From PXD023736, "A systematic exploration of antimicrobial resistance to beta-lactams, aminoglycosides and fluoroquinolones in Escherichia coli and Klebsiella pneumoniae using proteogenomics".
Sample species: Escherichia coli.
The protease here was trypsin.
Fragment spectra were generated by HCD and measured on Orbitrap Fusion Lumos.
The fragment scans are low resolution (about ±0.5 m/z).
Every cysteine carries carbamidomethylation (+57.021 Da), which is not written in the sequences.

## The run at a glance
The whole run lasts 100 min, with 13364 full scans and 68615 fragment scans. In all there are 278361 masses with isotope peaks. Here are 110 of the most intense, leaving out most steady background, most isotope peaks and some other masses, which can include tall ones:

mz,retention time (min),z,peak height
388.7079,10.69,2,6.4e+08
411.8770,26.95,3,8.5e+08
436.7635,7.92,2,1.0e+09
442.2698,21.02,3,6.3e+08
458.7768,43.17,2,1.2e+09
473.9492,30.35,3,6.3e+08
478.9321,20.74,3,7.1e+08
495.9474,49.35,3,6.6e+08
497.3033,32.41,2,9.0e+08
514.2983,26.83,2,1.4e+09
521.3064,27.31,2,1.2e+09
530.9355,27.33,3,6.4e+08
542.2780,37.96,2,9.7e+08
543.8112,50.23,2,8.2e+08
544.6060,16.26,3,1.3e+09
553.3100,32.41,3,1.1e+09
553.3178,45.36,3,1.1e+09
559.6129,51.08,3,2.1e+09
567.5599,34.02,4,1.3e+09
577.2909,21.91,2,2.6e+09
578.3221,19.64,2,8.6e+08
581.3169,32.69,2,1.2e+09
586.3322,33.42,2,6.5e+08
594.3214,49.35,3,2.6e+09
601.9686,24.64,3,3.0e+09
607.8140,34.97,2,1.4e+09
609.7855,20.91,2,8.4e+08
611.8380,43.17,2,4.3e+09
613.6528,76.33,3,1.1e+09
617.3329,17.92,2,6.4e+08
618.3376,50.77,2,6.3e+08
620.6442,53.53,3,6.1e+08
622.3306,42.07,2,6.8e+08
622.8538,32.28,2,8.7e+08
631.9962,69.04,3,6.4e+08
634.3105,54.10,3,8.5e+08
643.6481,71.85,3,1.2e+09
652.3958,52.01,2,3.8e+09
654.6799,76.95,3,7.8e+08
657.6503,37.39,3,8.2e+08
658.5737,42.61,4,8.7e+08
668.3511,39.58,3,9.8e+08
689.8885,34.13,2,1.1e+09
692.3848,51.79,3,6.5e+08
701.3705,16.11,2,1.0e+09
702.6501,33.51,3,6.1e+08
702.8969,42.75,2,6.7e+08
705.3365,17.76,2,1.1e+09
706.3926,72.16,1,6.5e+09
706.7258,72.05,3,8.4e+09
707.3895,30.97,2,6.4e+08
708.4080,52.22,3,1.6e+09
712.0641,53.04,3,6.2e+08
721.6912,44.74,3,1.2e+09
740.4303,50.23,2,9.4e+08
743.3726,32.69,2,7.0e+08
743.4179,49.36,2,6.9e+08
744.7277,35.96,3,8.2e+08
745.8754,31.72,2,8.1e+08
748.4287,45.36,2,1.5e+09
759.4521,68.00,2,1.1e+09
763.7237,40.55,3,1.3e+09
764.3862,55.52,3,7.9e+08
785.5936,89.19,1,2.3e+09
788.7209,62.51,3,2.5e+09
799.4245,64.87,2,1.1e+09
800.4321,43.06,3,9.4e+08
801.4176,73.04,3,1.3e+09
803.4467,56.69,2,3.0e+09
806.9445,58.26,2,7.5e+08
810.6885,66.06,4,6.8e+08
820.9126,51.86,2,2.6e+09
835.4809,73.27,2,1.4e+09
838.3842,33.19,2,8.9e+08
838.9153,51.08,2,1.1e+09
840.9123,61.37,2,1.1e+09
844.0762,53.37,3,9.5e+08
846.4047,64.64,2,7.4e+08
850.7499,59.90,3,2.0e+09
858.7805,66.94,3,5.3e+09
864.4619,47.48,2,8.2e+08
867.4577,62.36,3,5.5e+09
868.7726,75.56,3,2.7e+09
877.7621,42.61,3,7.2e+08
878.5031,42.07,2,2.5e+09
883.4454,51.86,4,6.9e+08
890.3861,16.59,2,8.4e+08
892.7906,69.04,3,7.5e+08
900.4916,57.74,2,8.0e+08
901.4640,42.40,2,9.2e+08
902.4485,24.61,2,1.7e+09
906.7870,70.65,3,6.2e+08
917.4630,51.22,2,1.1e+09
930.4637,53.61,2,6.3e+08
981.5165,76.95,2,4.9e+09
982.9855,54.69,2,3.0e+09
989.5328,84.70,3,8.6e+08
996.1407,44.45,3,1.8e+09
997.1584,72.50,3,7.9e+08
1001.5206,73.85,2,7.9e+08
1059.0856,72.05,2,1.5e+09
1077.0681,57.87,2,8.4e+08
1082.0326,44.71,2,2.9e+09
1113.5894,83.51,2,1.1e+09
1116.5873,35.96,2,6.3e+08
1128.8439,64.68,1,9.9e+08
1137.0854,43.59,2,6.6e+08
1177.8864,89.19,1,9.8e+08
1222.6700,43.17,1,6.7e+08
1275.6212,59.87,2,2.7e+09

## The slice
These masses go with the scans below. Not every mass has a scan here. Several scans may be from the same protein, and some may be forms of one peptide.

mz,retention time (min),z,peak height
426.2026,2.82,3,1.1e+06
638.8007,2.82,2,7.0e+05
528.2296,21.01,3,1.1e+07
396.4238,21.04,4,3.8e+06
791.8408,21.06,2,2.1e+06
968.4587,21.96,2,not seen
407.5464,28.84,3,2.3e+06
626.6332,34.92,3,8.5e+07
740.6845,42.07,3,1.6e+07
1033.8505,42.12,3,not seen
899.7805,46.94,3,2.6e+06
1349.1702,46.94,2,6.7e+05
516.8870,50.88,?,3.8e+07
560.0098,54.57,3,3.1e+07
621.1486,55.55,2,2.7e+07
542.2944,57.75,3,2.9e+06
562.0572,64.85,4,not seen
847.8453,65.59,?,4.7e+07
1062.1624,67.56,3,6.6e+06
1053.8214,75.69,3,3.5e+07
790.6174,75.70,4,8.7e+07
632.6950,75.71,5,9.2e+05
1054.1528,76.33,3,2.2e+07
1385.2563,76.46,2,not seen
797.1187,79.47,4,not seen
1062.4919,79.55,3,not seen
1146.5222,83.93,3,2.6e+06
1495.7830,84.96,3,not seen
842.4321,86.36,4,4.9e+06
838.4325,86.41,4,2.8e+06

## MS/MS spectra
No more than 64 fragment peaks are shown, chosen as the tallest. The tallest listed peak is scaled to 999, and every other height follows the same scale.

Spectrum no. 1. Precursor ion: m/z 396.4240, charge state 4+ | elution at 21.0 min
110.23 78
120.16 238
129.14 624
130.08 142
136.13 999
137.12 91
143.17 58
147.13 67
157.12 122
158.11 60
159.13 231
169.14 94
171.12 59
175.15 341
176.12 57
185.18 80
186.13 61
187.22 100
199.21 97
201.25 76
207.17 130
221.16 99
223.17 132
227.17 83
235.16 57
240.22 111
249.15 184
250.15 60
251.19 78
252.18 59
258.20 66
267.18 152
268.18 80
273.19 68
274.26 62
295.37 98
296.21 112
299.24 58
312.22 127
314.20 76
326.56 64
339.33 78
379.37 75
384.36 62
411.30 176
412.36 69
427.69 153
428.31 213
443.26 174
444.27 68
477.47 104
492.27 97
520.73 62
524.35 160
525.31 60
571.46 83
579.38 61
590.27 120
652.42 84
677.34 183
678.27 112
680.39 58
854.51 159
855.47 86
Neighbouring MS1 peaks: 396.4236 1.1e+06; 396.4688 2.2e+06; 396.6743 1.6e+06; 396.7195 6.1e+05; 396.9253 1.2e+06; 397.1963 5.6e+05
Matched peaks: 175.15 = y1 | 312.22 = y2 | 443.26 = y3 | 590.27 = y4 | 677.34 = y5 | 339.33 = y5++ | 267.18 = b2 | 249.15 = b2-H2O | 110.23 = immonium H | 120.16 = immonium F | 136.13 = immonium Y | 444.27 = y3 iso1
Putative IDs:
* EHPESYYSFMHR (very high, 99%)
From: Glucosamine-6-phosphate deaminase (nagB, P0A760)

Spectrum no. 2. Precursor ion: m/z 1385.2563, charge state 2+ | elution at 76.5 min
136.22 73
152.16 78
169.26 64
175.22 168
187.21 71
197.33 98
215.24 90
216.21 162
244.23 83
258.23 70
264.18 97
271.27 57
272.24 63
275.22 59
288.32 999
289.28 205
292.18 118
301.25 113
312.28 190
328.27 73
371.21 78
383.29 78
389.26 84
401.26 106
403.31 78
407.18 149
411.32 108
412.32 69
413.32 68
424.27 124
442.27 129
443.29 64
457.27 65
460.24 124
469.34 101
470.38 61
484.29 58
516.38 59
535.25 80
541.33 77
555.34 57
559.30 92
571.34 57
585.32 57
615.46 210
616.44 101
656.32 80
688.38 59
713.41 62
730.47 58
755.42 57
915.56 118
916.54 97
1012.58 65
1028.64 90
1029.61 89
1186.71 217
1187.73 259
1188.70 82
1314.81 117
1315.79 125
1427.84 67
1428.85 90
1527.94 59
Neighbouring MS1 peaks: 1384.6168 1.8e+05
Matched peaks: 175.22 = y1 | 288.32 = y2 | 403.31 = y3 | 516.38 = y4 | 615.46 = y5 | 730.47 = y6 | 915.56 = y8 | 1028.64 = y9 | 1186.71 = y11 | 1314.81 = y12 | 1427.84 = y13 | 215.24 = b2 | 328.27 = b3 | 442.27 = b4 | 271.27 = y2-NH3 | 713.41 = y6-NH3 | 197.33 = b2-H2O | 424.27 = b4-H2O | 187.21 = a2 | 616.44 = y5 iso1
Putative IDs:
* LTLNGDTAVELDVLKGTLGQDVIDIR isolated at M+1 (low, 50%)
* LTLNGDTAVELDVLKGTLGQ(+0.98)DVIDIR (low, 40%)
* LTLN(+0.98)GDTAVELDVLKGTLGQDVIDIR (very low, 10%)
A deamidated peptide is hard to tell from a heavier isotope of the unmodified one.
From: Citrate synthase (gltA, P0ABH7)

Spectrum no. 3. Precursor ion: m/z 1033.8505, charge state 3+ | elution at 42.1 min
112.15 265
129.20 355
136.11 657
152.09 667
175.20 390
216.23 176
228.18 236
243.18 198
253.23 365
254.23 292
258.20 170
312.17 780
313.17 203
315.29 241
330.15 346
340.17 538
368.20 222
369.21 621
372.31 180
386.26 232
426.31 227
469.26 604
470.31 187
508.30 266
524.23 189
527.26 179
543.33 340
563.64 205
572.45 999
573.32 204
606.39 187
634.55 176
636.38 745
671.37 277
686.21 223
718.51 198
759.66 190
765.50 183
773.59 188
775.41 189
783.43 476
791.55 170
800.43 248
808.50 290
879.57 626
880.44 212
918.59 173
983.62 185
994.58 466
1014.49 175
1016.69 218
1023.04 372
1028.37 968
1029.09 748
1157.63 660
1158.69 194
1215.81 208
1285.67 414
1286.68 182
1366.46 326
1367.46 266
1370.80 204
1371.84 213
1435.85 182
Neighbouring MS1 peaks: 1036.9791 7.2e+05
Matched peaks: 175.20 = y1 | 543.33 = y5 | 671.37 = y6 | 800.43 = y7 | 1366.46 = y25++ | 369.21 = b3 | 426.31 = b4 | 572.45 = b10++ | 773.59 = b14++ | 879.57 = b16++ | 258.20 = y2-H2O | 783.43 = y7-NH3 | 129.20 = a1
Putative IDs:
* RPDGSVIRFDGNACVLLNNNSEQPIGTR (high, 90%)
From: Large ribosomal subunit protein uL14 (rplN, P0ADY5)

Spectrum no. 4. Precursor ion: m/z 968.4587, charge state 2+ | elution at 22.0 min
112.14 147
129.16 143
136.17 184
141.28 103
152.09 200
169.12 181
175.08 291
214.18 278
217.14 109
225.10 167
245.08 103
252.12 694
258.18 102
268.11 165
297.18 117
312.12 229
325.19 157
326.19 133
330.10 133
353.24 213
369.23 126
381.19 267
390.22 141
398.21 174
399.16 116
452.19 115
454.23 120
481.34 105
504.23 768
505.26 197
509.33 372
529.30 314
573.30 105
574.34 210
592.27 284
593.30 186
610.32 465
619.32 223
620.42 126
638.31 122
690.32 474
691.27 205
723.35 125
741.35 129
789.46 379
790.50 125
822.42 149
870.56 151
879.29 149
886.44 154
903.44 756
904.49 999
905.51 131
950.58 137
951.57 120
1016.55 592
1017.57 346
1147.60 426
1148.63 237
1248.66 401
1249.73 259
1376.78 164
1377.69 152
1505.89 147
Matched peaks: 175.08 = y1 | 390.22 = y4 | 504.23 = y5 | 619.32 = y6 | 690.32 = y7 | 789.46 = y8 | 903.44 = y9 | 1016.55 = y10 | 1147.60 = y11 | 574.34 = y11++ | 1248.66 = y12 | 1376.78 = y13 | 1505.89 = y14 | 886.44 = y9-NH3 | 505.26 = y5 iso1 | 691.27 = y7 iso1 | 790.50 = y8 iso1 | 1017.57 = y10 iso1 | 1148.63 = y11 iso1 | 1249.73 = y12 iso1 | 1377.69 = y13 iso1
Putative IDs:
* (+42.01)-M(+15.99)IQEQTMLNVADNSGAR (high, 90%)
From: Large ribosomal subunit protein uL14 (rplN, P0ADY5)

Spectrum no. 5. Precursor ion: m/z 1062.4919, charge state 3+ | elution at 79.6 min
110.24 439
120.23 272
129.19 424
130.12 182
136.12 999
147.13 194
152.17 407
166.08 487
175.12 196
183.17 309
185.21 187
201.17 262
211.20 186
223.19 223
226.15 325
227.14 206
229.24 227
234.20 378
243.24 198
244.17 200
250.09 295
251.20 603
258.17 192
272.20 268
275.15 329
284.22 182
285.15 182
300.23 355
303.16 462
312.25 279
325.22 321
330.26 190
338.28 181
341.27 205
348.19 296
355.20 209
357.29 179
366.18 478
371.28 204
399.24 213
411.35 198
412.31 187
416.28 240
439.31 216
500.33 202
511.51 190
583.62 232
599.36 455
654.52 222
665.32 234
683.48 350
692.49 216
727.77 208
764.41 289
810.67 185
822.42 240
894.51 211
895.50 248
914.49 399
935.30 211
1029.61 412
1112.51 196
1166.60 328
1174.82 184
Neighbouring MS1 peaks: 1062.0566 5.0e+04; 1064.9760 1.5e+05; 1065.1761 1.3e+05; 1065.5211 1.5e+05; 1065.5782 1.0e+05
Matched peaks: 175.12 = y1 | 272.20 = y2 | 500.33 = y4 | 599.36 = y5 | 300.23 = y5++ | 914.49 = y8 | 1029.61 = y9 | 1166.60 = y10 | 229.24 = b2 | 366.18 = b3 | 665.32 = b6 | 764.41 = b7 | 895.50 = b8 | 1112.51 = b10 | 692.49 = b13++ | 727.77 = b14++ | 211.20 = b2-H2O | 348.19 = b3-H2O | 201.17 = a2 | 338.28 = a3 | 110.24 = immonium H | 120.23 = immonium F | 136.12 = immonium Y
Putative IDs:
* (+26.02)-DSHPMAVMCGITGALAAFYHDSLDVNNPR (moderate, 75%)
From: Citrate synthase (gltA, P0ABH7), if the peptide is right

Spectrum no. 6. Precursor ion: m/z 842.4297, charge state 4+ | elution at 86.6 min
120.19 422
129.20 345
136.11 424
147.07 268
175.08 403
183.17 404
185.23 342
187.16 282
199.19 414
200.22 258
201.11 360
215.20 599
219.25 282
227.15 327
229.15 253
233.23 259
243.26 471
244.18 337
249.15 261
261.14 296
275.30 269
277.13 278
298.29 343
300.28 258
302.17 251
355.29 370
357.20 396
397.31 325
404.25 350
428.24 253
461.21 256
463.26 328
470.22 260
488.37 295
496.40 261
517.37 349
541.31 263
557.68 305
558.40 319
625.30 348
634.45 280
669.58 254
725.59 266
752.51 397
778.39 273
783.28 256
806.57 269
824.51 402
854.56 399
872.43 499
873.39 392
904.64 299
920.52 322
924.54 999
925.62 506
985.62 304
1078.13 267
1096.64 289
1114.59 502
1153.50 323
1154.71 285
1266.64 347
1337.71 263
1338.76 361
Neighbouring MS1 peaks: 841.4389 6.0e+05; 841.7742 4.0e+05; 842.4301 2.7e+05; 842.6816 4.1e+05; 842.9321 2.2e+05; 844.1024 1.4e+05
Matched peaks: 147.07 = y1 | 275.30 = y2 | 404.25 = y3 | 517.37 = y4 | 924.54 = y7 | 1153.50 = y9 | 1266.64 = y10 | 1337.71 = y11 | 669.58 = y11++ | 783.28 = y13++ | 243.26 = b2 | 300.28 = b3 | 872.43 = b8 | 985.62 = b9 | 1114.59 = b10 | 1096.64 = b10-H2O | 215.20 = a2 | 120.19 = immonium F | 136.11 = immonium Y | 925.62 = y7 iso1
Putative IDs:
* ELGTKDDLLEVAM(+15.99)ELENIALNDPYFIEKK (very high, 99%)
From: Citrate synthase (gltA, P0ABH7)

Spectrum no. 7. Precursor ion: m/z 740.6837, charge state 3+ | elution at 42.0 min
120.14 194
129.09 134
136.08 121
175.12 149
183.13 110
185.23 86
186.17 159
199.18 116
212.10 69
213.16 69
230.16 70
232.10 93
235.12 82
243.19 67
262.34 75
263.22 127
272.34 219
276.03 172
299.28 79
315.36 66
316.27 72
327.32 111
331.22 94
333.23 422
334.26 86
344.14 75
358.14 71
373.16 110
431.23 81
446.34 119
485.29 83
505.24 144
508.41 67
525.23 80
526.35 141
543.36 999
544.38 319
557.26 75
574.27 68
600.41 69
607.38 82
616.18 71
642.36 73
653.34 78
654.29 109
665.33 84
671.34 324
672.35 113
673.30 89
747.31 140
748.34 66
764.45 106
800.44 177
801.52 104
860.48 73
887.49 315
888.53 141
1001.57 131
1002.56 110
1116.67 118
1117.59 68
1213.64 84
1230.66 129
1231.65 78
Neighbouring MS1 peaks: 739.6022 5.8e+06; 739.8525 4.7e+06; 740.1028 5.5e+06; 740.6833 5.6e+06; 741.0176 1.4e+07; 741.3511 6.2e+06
Relative to scan 3, this peptide measures about 879.50 Da lighter. Recurring here: scan 3's y1, y5, y6 and y7.
Matched peaks: 175.12 = y1 | 333.23 = y3 | 446.34 = y4 | 543.36 = y5 | 272.34 = y5++ | 671.34 = y6 | 800.44 = y7 | 887.49 = y8 | 1001.57 = y9 | 1116.67 = y10 | 1230.66 = y11 | 263.22 = b2 | 505.24 = b5 | 665.33 = b6 | 764.45 = b7 | 315.36 = y3-H2O | 316.27 = y3-NH3 | 526.35 = y5-NH3 | 653.34 = y6-H2O | 747.31 = b7-NH3 | 860.48 = b8-NH3 | 235.12 = a2 | 120.14 = immonium F | 544.38 = y5 iso1 | 748.34 = b7-NH3 iso1 | 801.52 = y7 iso1 | 888.53 = y8 iso1 | 1117.59 = y10 iso1 | 1231.65 = y11 iso1
Putative IDs:
* FDGNACVLLNN(+0.98)NSEQPIGTR (low, 50%)
* FDGNACVLLNNN(+0.98)SEQPIGTR (very low, 30%)
* FDGNACVLLN(+0.98)NNSEQPIGTR (very low, 10%)
Localization is not certain.
From: Large ribosomal subunit protein uL14 (rplN, P0ADY5)

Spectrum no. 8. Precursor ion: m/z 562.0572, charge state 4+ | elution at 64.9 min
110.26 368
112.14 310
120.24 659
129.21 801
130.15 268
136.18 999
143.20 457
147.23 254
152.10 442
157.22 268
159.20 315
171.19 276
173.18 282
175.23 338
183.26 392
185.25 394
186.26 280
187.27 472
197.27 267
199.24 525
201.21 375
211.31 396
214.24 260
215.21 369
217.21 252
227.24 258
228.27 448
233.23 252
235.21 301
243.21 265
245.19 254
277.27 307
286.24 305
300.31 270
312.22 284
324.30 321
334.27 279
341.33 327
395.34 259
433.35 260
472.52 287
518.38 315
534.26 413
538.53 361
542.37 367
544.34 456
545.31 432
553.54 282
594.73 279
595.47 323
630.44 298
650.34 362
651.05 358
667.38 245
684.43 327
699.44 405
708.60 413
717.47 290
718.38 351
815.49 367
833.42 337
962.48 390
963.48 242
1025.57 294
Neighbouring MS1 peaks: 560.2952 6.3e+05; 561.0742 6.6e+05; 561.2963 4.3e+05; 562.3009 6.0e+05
Matched peaks: 147.23 = y1 | 518.38 = y4 | 718.38 = y6 | 833.42 = y7 | 962.48 = y8 | 594.73 = y10++ | 708.60 = y12++ | 815.49 = y14++ | 544.34 = y14+++ | 717.47 = b7 | 630.44 = y5-NH3 | 963.48 = y8 iso1
Putative IDs:
* GKTLSETIVQLIEDAENKEK (high, 90%)
From: Macrodomain Ter protein (matP, P0A8N1)

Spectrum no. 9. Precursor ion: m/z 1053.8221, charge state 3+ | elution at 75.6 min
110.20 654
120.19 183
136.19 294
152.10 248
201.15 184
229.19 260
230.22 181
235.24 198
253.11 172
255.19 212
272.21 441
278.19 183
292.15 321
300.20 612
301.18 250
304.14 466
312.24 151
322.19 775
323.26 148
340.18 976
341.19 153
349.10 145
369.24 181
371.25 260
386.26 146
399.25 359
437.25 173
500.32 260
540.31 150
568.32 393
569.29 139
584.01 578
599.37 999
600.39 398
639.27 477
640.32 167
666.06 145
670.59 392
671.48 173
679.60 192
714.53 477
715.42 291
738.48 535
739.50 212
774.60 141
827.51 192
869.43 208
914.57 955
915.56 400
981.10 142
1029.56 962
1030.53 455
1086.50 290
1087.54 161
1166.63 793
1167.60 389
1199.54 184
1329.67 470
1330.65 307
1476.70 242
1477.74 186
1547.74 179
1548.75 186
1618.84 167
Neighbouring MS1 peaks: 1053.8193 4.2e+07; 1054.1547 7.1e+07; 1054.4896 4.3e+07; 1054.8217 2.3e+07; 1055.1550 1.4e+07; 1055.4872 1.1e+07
Matched peaks: 272.21 = y2 | 386.26 = y3 | 500.32 = y4 | 599.37 = y5 | 300.20 = y5++ | 714.53 = y6 | 827.51 = y7 | 914.57 = y8 | 1029.56 = y9 | 1166.63 = y10 | 584.01 = y10++ | 1329.67 = y11 | 1476.70 = y12 | 1547.74 = y13 | 774.60 = y13++ | 1618.84 = y14 | 981.10 = y18++ | 340.18 = b3 | 437.25 = b4 | 568.32 = b5 | 639.27 = b6 | 738.48 = b7 | 869.43 = b8 | 1086.50 = b10 | 1199.54 = b11 | 679.60 = b13++ | 255.19 = y2-NH3 | 369.24 = y3-NH3 | 322.19 = b3-H2O | 312.24 = a3 | 540.31 = a5 or y14+++ | 110.20 = immonium H | 120.19 = immonium F | 136.19 = immonium Y | 569.29 = b5 iso1 | 600.39 = y5 iso1 | 640.32 = b6 iso1 | 739.50 = b7 iso1 | 915.56 = y8 iso1 | 1030.53 = y9 iso1 | 1087.54 = b10 iso1 | 1167.60 = y10 iso1 | 1477.74 = y12 iso1 | 1548.75 = y13 iso1
Putative IDs:
* DSHPMAVMCGITGALAAFYHDSLDVNNPR (very high, 99%)
From: Citrate synthase (gltA, P0ABH7)

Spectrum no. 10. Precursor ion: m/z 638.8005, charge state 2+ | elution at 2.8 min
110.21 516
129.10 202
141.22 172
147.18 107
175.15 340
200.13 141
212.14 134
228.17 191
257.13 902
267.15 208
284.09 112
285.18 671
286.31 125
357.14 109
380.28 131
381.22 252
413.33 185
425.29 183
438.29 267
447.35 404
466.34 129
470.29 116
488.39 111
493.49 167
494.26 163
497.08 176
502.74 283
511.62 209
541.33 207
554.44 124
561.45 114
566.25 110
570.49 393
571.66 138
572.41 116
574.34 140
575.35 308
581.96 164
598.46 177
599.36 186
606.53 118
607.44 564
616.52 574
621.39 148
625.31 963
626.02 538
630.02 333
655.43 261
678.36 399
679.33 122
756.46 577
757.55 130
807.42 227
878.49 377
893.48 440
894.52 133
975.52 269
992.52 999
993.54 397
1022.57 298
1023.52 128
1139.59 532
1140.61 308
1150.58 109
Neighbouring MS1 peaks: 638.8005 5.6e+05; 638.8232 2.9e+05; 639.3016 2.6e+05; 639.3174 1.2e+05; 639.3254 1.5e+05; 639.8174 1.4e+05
Matched peaks: 175.15 = y1 | 413.33 = y3 | 541.33 = y4 | 678.36 = y5 | 807.42 = y6 | 878.49 = y7 | 992.52 = y8 | 1139.59 = y9 | 570.49 = y9++ | 285.18 = b2 | 470.29 = b4 | 599.36 = b5 | 975.52 = y8-NH3 | 267.15 = b2-H2O | 381.22 = b3-H2O | 257.13 = a2 | 630.02 = precursor-H2O++ | 679.33 = y5 iso1 | 993.54 = y8 iso1 | 1140.61 = y9 iso1
Putative IDs:
* HFNAEHQHTR (very high, 99%)
From: Macrodomain Ter protein (matP, P0A8N1)

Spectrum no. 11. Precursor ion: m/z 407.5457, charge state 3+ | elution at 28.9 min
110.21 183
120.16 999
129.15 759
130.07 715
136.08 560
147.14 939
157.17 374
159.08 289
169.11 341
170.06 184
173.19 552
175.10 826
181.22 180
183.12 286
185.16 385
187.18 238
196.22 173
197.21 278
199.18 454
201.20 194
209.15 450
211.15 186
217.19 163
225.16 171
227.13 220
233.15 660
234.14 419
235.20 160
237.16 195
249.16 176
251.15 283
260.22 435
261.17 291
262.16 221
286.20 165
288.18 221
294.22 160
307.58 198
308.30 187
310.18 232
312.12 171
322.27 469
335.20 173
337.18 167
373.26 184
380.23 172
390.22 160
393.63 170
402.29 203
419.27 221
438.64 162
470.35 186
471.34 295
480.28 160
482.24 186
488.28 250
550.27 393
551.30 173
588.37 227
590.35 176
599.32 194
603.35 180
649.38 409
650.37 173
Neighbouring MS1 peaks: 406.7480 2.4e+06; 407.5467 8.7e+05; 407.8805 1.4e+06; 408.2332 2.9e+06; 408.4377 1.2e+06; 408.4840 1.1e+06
Matched peaks: 175.10 = y1 | 322.27 = y2 | 419.27 = y3 | 550.27 = y4 | 649.38 = y5 | 393.63 = y6++ | 157.17 = y1-H2O | 233.15 = a2 | 110.21 = immonium H | 120.16 = immonium F | 551.30 = y4 iso1 | 650.37 = y5 iso1
Putative IDs:
* IFSSHVMPFR (very high, 99%)
From: C4-dicarboxylic acid transporter DauA (dauA, P0AFR3)

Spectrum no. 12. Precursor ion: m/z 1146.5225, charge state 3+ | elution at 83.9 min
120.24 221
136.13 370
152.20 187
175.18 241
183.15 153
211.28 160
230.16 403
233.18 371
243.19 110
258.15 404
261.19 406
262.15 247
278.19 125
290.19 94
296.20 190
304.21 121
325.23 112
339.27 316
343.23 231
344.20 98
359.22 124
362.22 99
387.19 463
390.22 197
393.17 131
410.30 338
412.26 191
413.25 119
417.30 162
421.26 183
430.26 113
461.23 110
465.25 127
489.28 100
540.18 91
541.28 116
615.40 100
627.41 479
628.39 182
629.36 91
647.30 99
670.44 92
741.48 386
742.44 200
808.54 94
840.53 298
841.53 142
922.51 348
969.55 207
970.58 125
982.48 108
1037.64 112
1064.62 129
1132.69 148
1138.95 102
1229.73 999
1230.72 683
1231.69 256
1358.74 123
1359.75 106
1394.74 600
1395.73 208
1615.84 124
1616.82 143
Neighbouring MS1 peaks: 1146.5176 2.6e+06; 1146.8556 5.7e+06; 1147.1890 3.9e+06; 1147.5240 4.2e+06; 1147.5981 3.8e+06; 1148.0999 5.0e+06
Matched peaks: 175.18 = y1 | 304.21 = y2 | 417.30 = y3 | 627.41 = y5 | 741.48 = y6 | 840.53 = y7 | 969.55 = y8 | 1132.69 = y9 | 1229.73 = y10 | 615.40 = y10++ | 1358.74 = y11 | 1615.84 = y13 | 808.54 = y13++ | 230.16 = b2 | 343.23 = b3 | 430.26 = b4 | 982.48 = b9 | 325.23 = b3-H2O | 412.26 = b4-H2O | 647.30 = b6-NH3 | 120.24 = immonium F | 136.13 = immonium Y | 628.39 = y5 iso1 | 742.44 = y6 iso1 | 841.53 = y7 iso1 | 970.58 = y8 iso1 | 1230.72 = y10 iso1 | 1359.75 = y11 iso1
Putative IDs:
* NDLSYAGNFLNMM(+15.99)FSTPCEPYEVNPILER (low, 55%)
* NDLSYAGNFLNM(+15.99)MFSTPCEPYEVNPILER (low, 40%)
Localization is not certain.
From: Citrate synthase (gltA, P0ABH7)

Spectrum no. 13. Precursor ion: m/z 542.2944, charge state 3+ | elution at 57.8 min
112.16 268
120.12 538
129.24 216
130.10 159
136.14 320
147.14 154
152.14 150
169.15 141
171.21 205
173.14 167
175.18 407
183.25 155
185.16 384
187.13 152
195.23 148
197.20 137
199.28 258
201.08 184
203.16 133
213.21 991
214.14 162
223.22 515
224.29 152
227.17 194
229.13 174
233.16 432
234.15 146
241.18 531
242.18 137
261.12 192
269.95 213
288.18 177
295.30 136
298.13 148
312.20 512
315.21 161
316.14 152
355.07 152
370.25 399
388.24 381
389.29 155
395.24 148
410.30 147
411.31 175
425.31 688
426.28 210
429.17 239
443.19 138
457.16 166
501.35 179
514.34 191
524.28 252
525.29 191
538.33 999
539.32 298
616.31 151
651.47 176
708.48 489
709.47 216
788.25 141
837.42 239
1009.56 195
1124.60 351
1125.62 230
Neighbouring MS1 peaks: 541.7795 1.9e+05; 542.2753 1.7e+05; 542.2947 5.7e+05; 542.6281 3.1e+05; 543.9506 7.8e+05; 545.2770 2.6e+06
Matched peaks: 175.18 = y1 | 312.20 = y2 | 425.31 = y3 | 538.33 = y4 | 269.95 = y4++ | 651.47 = y5 | 708.48 = y6 | 837.42 = y7 | 1009.56 = y9 | 1124.60 = y10 | 241.18 = b2 | 388.24 = b3 | 501.35 = b4 | 616.31 = b5 | 410.30 = y7-H2O++ | 223.22 = b2-H2O | 370.25 = b3-H2O | 112.16 = a1 | 213.21 = a2 | 120.12 = immonium F | 426.28 = y3 iso1 | 539.32 = y4 iso1 | 709.47 = y6 iso1 | 1125.62 = y10 iso1
Putative IDs:
* (+26.02)-ITFIDGDEGILLHR (high, 90%)
From: Citrate synthase (gltA, P0ABH7)

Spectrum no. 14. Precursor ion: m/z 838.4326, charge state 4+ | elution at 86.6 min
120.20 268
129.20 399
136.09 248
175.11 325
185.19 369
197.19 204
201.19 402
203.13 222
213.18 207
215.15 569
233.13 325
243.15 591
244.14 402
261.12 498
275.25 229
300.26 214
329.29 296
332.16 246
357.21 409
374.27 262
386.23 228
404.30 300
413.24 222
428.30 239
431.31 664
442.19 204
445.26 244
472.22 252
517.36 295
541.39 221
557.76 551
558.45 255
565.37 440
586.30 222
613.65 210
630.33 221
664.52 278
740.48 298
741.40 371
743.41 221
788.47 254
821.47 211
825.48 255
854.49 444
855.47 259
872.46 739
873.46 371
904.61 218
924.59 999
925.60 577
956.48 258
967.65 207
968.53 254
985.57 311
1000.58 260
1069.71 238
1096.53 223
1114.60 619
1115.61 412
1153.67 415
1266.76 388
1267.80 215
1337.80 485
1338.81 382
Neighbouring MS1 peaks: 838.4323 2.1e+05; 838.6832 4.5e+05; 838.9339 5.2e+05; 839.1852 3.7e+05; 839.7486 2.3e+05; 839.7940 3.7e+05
Compared with scan 6, this peptide measures about 15.99 Da lighter. Shared peaks include that scan's b10, y2, y3, y4, y7, y9, y10 and y11.
Matched peaks: 275.25 = y2 | 404.30 = y3 | 517.36 = y4 | 664.52 = y5 | 924.59 = y7 | 1153.67 = y9 | 1266.76 = y10 | 1337.80 = y11 | 565.37 = y14+++ | 1069.71 = y18++ | 243.15 = b2 | 300.26 = b3 | 872.46 = b8 | 985.57 = b9 | 1114.60 = b10 | 557.76 = b10++ | 129.20 = y1-H2O | 386.23 = y3-H2O | 741.40 = b7-H2O | 854.49 = b8-H2O | 967.65 = b9-H2O | 1096.53 = b10-H2O | 215.15 = a2 | 968.53 = y16++ or b9-NH3 | 120.20 = immonium F | 136.09 = immonium Y | 873.46 = b8 iso1 | 925.60 = y7 iso1 | 1115.61 = b10 iso1 | 1267.80 = y10 iso1 | 1338.81 = y11 iso1
Putative IDs:
* ELGTKDDLLEVAMELENIALNDPYFIEKK (very high, 99%)
From: Citrate synthase (gltA, P0ABH7)

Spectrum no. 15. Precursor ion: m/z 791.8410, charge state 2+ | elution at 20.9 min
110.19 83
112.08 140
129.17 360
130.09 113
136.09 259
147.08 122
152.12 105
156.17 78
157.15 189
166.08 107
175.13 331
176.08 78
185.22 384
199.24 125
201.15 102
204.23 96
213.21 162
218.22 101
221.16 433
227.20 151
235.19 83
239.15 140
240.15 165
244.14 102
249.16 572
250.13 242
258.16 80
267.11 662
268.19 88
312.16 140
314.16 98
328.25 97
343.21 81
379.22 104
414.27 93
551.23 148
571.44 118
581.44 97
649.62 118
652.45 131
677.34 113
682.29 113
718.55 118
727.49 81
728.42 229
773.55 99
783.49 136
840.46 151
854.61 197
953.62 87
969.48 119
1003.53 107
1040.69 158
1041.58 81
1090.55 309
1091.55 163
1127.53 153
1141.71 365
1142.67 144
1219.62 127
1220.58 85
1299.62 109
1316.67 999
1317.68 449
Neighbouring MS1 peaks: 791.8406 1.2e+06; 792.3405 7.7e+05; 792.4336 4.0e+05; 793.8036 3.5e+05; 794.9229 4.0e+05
The same neutral mass as scan 1, at another charge and at about the same time. Shared peaks include that scan's b2, y1, y2 and y5.
Matched peaks: 175.13 = y1 | 312.16 = y2 | 677.34 = y5 | 840.46 = y6 | 1003.53 = y7 | 1090.55 = y8 | 1219.62 = y9 | 1316.67 = y10 | 727.49 = y11++ | 267.11 = b2 | 157.15 = y1-H2O | 1299.62 = y10-NH3 | 249.16 = b2-H2O | 239.15 = a2 | 110.19 = immonium H | 136.09 = immonium Y | 1091.55 = y8 iso1 | 1220.58 = y9 iso1 | 1317.68 = y10 iso1
Putative IDs:
* EHPESYYSFMHR (very high, 99%)
From: Glucosamine-6-phosphate deaminase (nagB, P0A760)

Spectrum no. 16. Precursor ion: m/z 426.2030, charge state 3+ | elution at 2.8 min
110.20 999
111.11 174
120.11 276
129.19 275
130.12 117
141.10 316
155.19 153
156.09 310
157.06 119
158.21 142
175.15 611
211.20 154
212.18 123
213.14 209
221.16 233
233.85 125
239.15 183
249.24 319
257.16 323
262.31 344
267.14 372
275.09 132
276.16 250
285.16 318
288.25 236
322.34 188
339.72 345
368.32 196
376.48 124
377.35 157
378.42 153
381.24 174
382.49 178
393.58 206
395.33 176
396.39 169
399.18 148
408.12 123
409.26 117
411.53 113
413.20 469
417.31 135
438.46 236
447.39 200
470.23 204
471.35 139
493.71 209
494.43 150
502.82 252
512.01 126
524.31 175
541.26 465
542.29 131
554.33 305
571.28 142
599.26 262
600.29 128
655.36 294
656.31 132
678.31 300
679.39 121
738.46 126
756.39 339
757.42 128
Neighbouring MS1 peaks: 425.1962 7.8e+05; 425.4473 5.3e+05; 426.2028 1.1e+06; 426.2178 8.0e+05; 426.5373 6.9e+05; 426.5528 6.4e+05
Same neutral mass as scan 10, at another charge and at about the same time. The peaks in common include scan 10's b2, b4, b5, y1, y3, y4 and y5.
Matched peaks: 175.15 = y1 | 276.16 = y2 | 413.20 = y3 | 541.26 = y4 | 678.31 = y5 | 339.72 = y5++ | 285.16 = b2 | 399.18 = b3 | 470.23 = b4 | 599.26 = b5 | 267.14 = b2-H2O | 257.16 = a2 | 110.20 = immonium H | 120.11 = immonium F | 542.29 = y4 iso1 | 600.29 = b5 iso1 | 679.39 = y5 iso1
Putative IDs:
* HFNAEHQHTR (very high, 99%)
From: Macrodomain Ter protein (matP, P0A8N1)

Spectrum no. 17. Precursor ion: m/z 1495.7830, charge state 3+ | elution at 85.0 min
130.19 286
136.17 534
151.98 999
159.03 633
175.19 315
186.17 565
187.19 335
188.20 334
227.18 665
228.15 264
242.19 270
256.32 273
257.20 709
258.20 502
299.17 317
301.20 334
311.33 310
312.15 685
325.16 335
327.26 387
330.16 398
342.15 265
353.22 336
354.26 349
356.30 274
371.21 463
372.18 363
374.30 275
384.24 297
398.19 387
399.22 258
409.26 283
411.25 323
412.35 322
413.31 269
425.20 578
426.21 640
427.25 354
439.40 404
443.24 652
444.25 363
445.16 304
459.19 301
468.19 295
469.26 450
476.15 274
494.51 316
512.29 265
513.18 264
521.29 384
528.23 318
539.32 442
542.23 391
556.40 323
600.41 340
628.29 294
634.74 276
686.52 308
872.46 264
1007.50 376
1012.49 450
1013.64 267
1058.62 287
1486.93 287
Matched peaks: 175.19 = y1 | 312.15 = y2 | 411.25 = y3 | 1058.62 = y27+++ | 628.29 = b6 | 371.21 = b7++ | 1012.49 = b10 | 556.40 = y4-H2O | 242.19 = b3-H2O | 512.29 = b5-NH3 | 256.32 = b5-H2O++ | 136.17 = immonium Y | 1013.64 = b10 iso1
Putative IDs:
* SGDIRVLVATDIAARGLDIEELPHVVNYELPNVPEDYVHR isolated at M+1 (low, 55%)
From: ATP-dependent RNA helicase RhlE (rhlE, P25888), if the peptide is right

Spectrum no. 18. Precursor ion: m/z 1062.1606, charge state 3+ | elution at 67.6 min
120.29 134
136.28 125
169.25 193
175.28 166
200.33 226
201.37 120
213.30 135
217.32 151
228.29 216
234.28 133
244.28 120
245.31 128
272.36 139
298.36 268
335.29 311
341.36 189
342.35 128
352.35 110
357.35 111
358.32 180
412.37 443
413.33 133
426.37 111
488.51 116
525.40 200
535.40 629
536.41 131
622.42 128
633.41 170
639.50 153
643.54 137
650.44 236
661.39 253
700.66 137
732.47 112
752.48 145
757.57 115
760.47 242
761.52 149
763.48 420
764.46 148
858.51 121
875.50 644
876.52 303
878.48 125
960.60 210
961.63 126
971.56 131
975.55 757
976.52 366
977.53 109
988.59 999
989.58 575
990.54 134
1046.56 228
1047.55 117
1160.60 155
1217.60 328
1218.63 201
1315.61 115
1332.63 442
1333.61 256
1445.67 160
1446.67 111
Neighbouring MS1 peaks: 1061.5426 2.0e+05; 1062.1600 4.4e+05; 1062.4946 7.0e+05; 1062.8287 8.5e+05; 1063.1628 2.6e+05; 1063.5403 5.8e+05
Matched peaks: 175.28 = y1 | 335.29 = y2 | 535.40 = y4 | 650.44 = y5 | 763.48 = y6 | 878.48 = y7 | 975.55 = y8 | 488.51 = y8++ | 1046.56 = y9 | 1160.60 = y10 | 1217.60 = y11 | 1332.63 = y12 | 1445.67 = y13 | 661.39 = b5 | 760.47 = b6 | 875.50 = b7 | 988.59 = b8 | 643.54 = b11++ | 700.66 = b12++ | 1315.61 = y12-NH3 | 244.28 = b2-H2O | 245.31 = b2-NH3 | 858.51 = b7-NH3 | 971.56 = b8-NH3 | 234.28 = a2 | 732.47 = a6 | 960.60 = a8 | 633.41 = a5 or y5-NH3 | 120.29 = immonium F | 536.41 = y4 iso1 | 761.52 = b6 iso1 | 764.46 = y6 iso1 | 876.52 = b7 iso1 | 976.52 = y8 iso1 | 989.58 = b8 iso1 | 1047.55 = y9 iso1 | 1218.63 = y11 iso1 | 1333.61 = y12 iso1 | 1446.67 = y13 iso1
Putative IDs:
* NFFDHVDIPAENINLLN(+0.98)GNAPDIDAECR (very low, 35%)
From: Glucosamine-6-phosphate deaminase (nagB, P0A760), if the peptide is right

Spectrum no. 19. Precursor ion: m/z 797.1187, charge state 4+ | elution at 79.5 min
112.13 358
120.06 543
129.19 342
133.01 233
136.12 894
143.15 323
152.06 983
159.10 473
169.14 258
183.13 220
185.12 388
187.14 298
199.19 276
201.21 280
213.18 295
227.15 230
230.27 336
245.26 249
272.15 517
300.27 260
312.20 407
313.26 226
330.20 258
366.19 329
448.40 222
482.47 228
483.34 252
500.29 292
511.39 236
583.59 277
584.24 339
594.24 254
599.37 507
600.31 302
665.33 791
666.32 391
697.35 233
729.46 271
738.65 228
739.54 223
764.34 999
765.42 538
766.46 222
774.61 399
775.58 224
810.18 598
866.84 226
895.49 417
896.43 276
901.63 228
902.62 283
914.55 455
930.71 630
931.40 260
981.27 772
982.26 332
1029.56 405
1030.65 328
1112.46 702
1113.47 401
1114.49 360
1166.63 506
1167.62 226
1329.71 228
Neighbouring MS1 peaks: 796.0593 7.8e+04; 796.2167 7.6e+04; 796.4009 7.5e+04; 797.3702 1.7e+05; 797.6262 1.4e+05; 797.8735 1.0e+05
Against scan 9, this peptide measures about 26.00 Da heavier. Shared peaks include scan 9's y5, y5++, y8, y9, y10, y11, y13++ and y18++. Moved by the same mass: that scan's b3 to 366.19, b5 to 594.24, b6 to 665.33, b7 to 764.34, b8 to 895.49.
Matched peaks: 272.15 = y2 | 500.29 = y4 | 599.37 = y5 | 300.27 = y5++ | 914.55 = y8 | 1029.56 = y9 | 1166.63 = y10 | 1329.71 = y11 | 774.61 = y13++ | 810.18 = y14++ | 866.84 = y15++ | 930.71 = y17++ | 981.27 = y18++ | 366.19 = b3 | 594.24 = b5 | 665.33 = b6 | 764.34 = b7 | 895.49 = b8 | 448.40 = b8++ | 1112.46 = b10 | 483.34 = y4-NH3 | 697.35 = y6-NH3 | 201.21 = a2 | 120.06 = immonium F | 136.12 = immonium Y | 666.32 = b6 iso1 | 765.42 = b7 iso1 | 896.43 = b8 iso1 | 1030.65 = y9 iso1 | 1113.47 = b10 iso1 | 1167.62 = y10 iso1
Putative IDs:
* (+26.02)-DSHPMAVMCGITGALAAFYHDSLDVNNPR (low, 60%)
From: Citrate synthase (gltA, P0ABH7), if the peptide is right

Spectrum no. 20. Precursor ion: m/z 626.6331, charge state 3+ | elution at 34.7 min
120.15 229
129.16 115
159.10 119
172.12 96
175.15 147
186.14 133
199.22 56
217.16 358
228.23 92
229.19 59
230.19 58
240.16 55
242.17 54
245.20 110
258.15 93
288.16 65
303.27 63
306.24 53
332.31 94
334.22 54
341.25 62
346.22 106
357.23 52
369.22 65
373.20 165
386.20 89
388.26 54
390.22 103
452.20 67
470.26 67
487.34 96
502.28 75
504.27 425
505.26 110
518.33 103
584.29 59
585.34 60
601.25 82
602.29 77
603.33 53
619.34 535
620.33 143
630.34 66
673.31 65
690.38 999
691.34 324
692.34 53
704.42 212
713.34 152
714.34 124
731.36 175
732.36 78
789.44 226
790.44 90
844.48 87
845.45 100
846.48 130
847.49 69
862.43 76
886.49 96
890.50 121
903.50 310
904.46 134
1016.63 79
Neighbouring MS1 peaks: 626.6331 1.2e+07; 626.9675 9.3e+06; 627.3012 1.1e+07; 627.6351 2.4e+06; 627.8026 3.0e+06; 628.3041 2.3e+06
Relative to scan 4, this peptide measures about 58.03 Da lighter. Shared peaks include that scan's y1, y4, y5, y6, y7, y8, y9 and y10.
Matched peaks: 175.15 = y1 | 303.27 = y3 | 390.22 = y4 | 504.27 = y5 | 619.34 = y6 | 690.38 = y7 | 789.44 = y8 | 903.50 = y9 | 452.20 = y9++ | 1016.63 = y10 | 245.20 = b2 | 373.20 = b3 | 502.28 = b4 | 630.34 = b5 | 731.36 = b6 | 862.43 = b7 | 228.23 = y2-H2O | 487.34 = y5-NH3 | 601.25 = y6-H2O | 673.31 = y7-NH3 | 386.20 = y8-H2O++ | 713.34 = b6-H2O | 844.48 = b7-H2O | 845.45 = b7-NH3 | 217.16 = a2 | 505.26 = y5 iso1 | 620.33 = y6 iso1 | 691.34 = y7 iso1 | 732.36 = b6 iso1 | 790.44 = y8 iso1 | 904.46 = y9 iso1
Putative IDs:
* MIQEQTMLNVADNSGAR (very high, 99%)
From: Large ribosomal subunit protein uL14 (rplN, P0ADY5)

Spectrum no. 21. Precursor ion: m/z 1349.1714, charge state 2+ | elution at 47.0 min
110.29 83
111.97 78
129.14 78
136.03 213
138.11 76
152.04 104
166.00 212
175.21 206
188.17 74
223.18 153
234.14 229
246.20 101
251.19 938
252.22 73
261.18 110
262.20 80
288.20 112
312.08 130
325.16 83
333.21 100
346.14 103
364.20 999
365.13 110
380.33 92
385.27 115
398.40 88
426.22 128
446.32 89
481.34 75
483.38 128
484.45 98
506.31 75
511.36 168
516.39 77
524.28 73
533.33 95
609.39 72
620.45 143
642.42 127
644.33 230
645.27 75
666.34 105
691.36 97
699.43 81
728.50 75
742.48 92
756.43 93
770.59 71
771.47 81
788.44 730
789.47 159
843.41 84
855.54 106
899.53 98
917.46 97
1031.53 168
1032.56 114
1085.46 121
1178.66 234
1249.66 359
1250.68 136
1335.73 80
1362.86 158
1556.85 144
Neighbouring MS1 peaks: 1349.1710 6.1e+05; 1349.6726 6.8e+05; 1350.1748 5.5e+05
Matched peaks: 175.21 = y1 | 262.20 = y2 | 333.21 = y3 | 446.32 = y4 | 533.33 = y5 | 620.45 = y6 | 691.36 = y7 | 788.44 = y8 | 917.46 = y9 | 1031.53 = y10 | 1178.66 = y11 | 1249.66 = y12 | 1362.86 = y13 | 1556.85 = y15 | 251.19 = b2 | 364.20 = b3 | 511.36 = b4 | 642.42 = b5 | 699.43 = b6 | 756.43 = b7 | 855.54 = b8 | 1335.73 = b13 | 516.39 = y5-NH3 | 771.47 = y8-NH3 | 899.53 = y9-H2O | 234.14 = b2-NH3 | 223.18 = a2 | 483.38 = a4 | 728.50 = a7 | 365.13 = b3 iso1 | 789.47 = y8 iso1 | 1032.56 = y10 iso1 | 1250.68 = y12 iso1
Putative IDs:
* IHLFMGGVGNDGHIAFNEPASSLASR (very high, 99%)
From: Glucosamine-6-phosphate deaminase (nagB, P0A760)

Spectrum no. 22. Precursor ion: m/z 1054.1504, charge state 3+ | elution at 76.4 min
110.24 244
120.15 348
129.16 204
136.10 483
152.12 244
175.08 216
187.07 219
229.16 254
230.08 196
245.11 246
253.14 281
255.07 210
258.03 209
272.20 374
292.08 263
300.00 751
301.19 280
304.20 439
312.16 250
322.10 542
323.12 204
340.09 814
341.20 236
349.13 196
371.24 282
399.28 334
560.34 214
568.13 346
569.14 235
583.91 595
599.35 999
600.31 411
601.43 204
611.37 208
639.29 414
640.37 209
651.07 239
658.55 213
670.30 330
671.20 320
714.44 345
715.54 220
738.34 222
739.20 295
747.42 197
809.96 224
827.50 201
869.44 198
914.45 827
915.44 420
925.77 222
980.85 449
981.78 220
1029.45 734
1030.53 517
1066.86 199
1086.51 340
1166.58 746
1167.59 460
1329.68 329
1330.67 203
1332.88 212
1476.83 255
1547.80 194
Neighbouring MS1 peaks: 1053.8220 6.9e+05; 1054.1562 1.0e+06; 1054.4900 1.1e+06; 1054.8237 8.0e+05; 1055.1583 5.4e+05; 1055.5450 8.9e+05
Matched peaks: 272.20 = y2 | 599.35 = y5 | 714.44 = y6 | 827.50 = y7 | 914.45 = y8 | 1166.58 = y10 | 583.91 = y10++ | 1329.68 = y11 | 1476.83 = y12 | 1547.80 = y13 | 809.96 = y14++ | 980.85 = y18++ | 340.09 = b3 | 568.13 = b5 | 639.29 = b6 | 738.34 = b7 | 869.44 = b8 | 1086.51 = b10 | 651.07 = b12++ | 925.77 = b26+++ | 322.10 = b3-H2O | 312.16 = a3 | 175.08 = y1 or a2 | 1029.45 = b9 or y9 | 110.24 = immonium H | 120.15 = immonium F | 136.10 = immonium Y | 600.31 = y5 iso1 | 640.37 = b6 iso1 | 915.44 = y8 iso1 | 1167.59 = y10 iso1
Putative IDs:
* DSHPMAVMCGITGALAAFYHDSLDVNNPR isolated at M+1 (low, 60%)
From: Citrate synthase (gltA, P0ABH7), if the peptide is right

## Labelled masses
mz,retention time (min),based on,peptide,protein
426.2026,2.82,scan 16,HFNAEHQHTR,matP
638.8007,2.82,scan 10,HFNAEHQHTR,matP
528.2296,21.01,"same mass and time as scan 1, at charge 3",EHPESYYSFMHR,nagB
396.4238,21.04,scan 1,EHPESYYSFMHR,nagB
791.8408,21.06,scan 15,EHPESYYSFMHR,nagB
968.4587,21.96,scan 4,(+42.01)-M(+15.99)IQEQTMLNVADNSGAR,rplN
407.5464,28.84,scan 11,IFSSHVMPFR,dauA
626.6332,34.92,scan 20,MIQEQTMLNVADNSGAR,rplN
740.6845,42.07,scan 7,FDGNACVLLNN(+0.98)NSEQPIGTR (site uncertain),rplN
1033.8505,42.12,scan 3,RPDGSVIRFDGNACVLLNNNSEQPIGTR,rplN
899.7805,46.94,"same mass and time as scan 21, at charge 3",IHLFMGGVGNDGHIAFNEPASSLASR,nagB
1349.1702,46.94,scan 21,IHLFMGGVGNDGHIAFNEPASSLASR,nagB
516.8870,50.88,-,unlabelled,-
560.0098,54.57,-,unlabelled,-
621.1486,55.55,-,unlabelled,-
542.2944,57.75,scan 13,(+26.02)-ITFIDGDEGILLHR,gltA
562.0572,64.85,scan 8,GKTLSETIVQLIEDAENKEK,matP
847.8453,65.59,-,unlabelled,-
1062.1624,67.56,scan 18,NFFDHVDIPAENINLLN(+0.98)GNAPDIDAECR (only a guess),"nagB, if the peptide is right"
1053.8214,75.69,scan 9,DSHPMAVMCGITGALAAFYHDSLDVNNPR,gltA
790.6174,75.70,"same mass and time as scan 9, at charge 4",DSHPMAVMCGITGALAAFYHDSLDVNNPR,gltA
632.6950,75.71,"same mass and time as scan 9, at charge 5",DSHPMAVMCGITGALAAFYHDSLDVNNPR,gltA
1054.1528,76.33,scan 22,DSHPMAVMCGITGALAAFYHDSLDVNNPR isolated at M+1 (uncertain),"gltA, if the peptide is right"
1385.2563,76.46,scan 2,LTLNGDTAVELDVLKGTLGQDVIDIR isolated at M+1 (uncertain),gltA
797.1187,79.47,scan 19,(+26.02)-DSHPMAVMCGITGALAAFYHDSLDVNNPR (uncertain),"gltA, if the peptide is right"
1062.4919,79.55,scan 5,(+26.02)-DSHPMAVMCGITGALAAFYHDSLDVNNPR (uncertain),"gltA, if the peptide is right"
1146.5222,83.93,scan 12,NDLSYAGNFLNMM(+15.99)FSTPCEPYEVNPILER (site uncertain),gltA
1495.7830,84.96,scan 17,SGDIRVLVATDIAARGLDIEELPHVVNYELPNVPEDYVHR isolated at M+1 (uncertain),"rhlE, if the peptide is right"
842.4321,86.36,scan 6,ELGTKDDLLEVAM(+15.99)ELENIALNDPYFIEKK,gltA
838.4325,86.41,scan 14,ELGTKDDLLEVAMELENIALNDPYFIEKK,gltA

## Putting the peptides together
- Scans 1, 15 and 21: 2 peptides of Glucosamine-6-phosphate deaminase (nagB, P0A760). These scans cover residues 80-91 and 131-156 of its 266 residues. Scan 18 may belong here too.
- Scans 2, 6, 9, 12, 13 and 14: 5 peptides of Citrate synthase (gltA, P0ABH7). These scans cover residues 8-33, 57-70, 128-156, 190-218 and 329-357 of its 427 residues. Scans 5, 19 and 22 may belong here too.
- Scans 3, 4, 7 and 20: 3 peptides of Large ribosomal subunit protein uL14 (rplN, P0ADY5). These scans cover residues 1-17 and 71-98 of its 123 residues.
- Scans 8, 10 and 16: 2 peptides of Macrodomain Ter protein (matP, P0A8N1). These scans cover residues 81-90 and 112-131 of its 150 residues.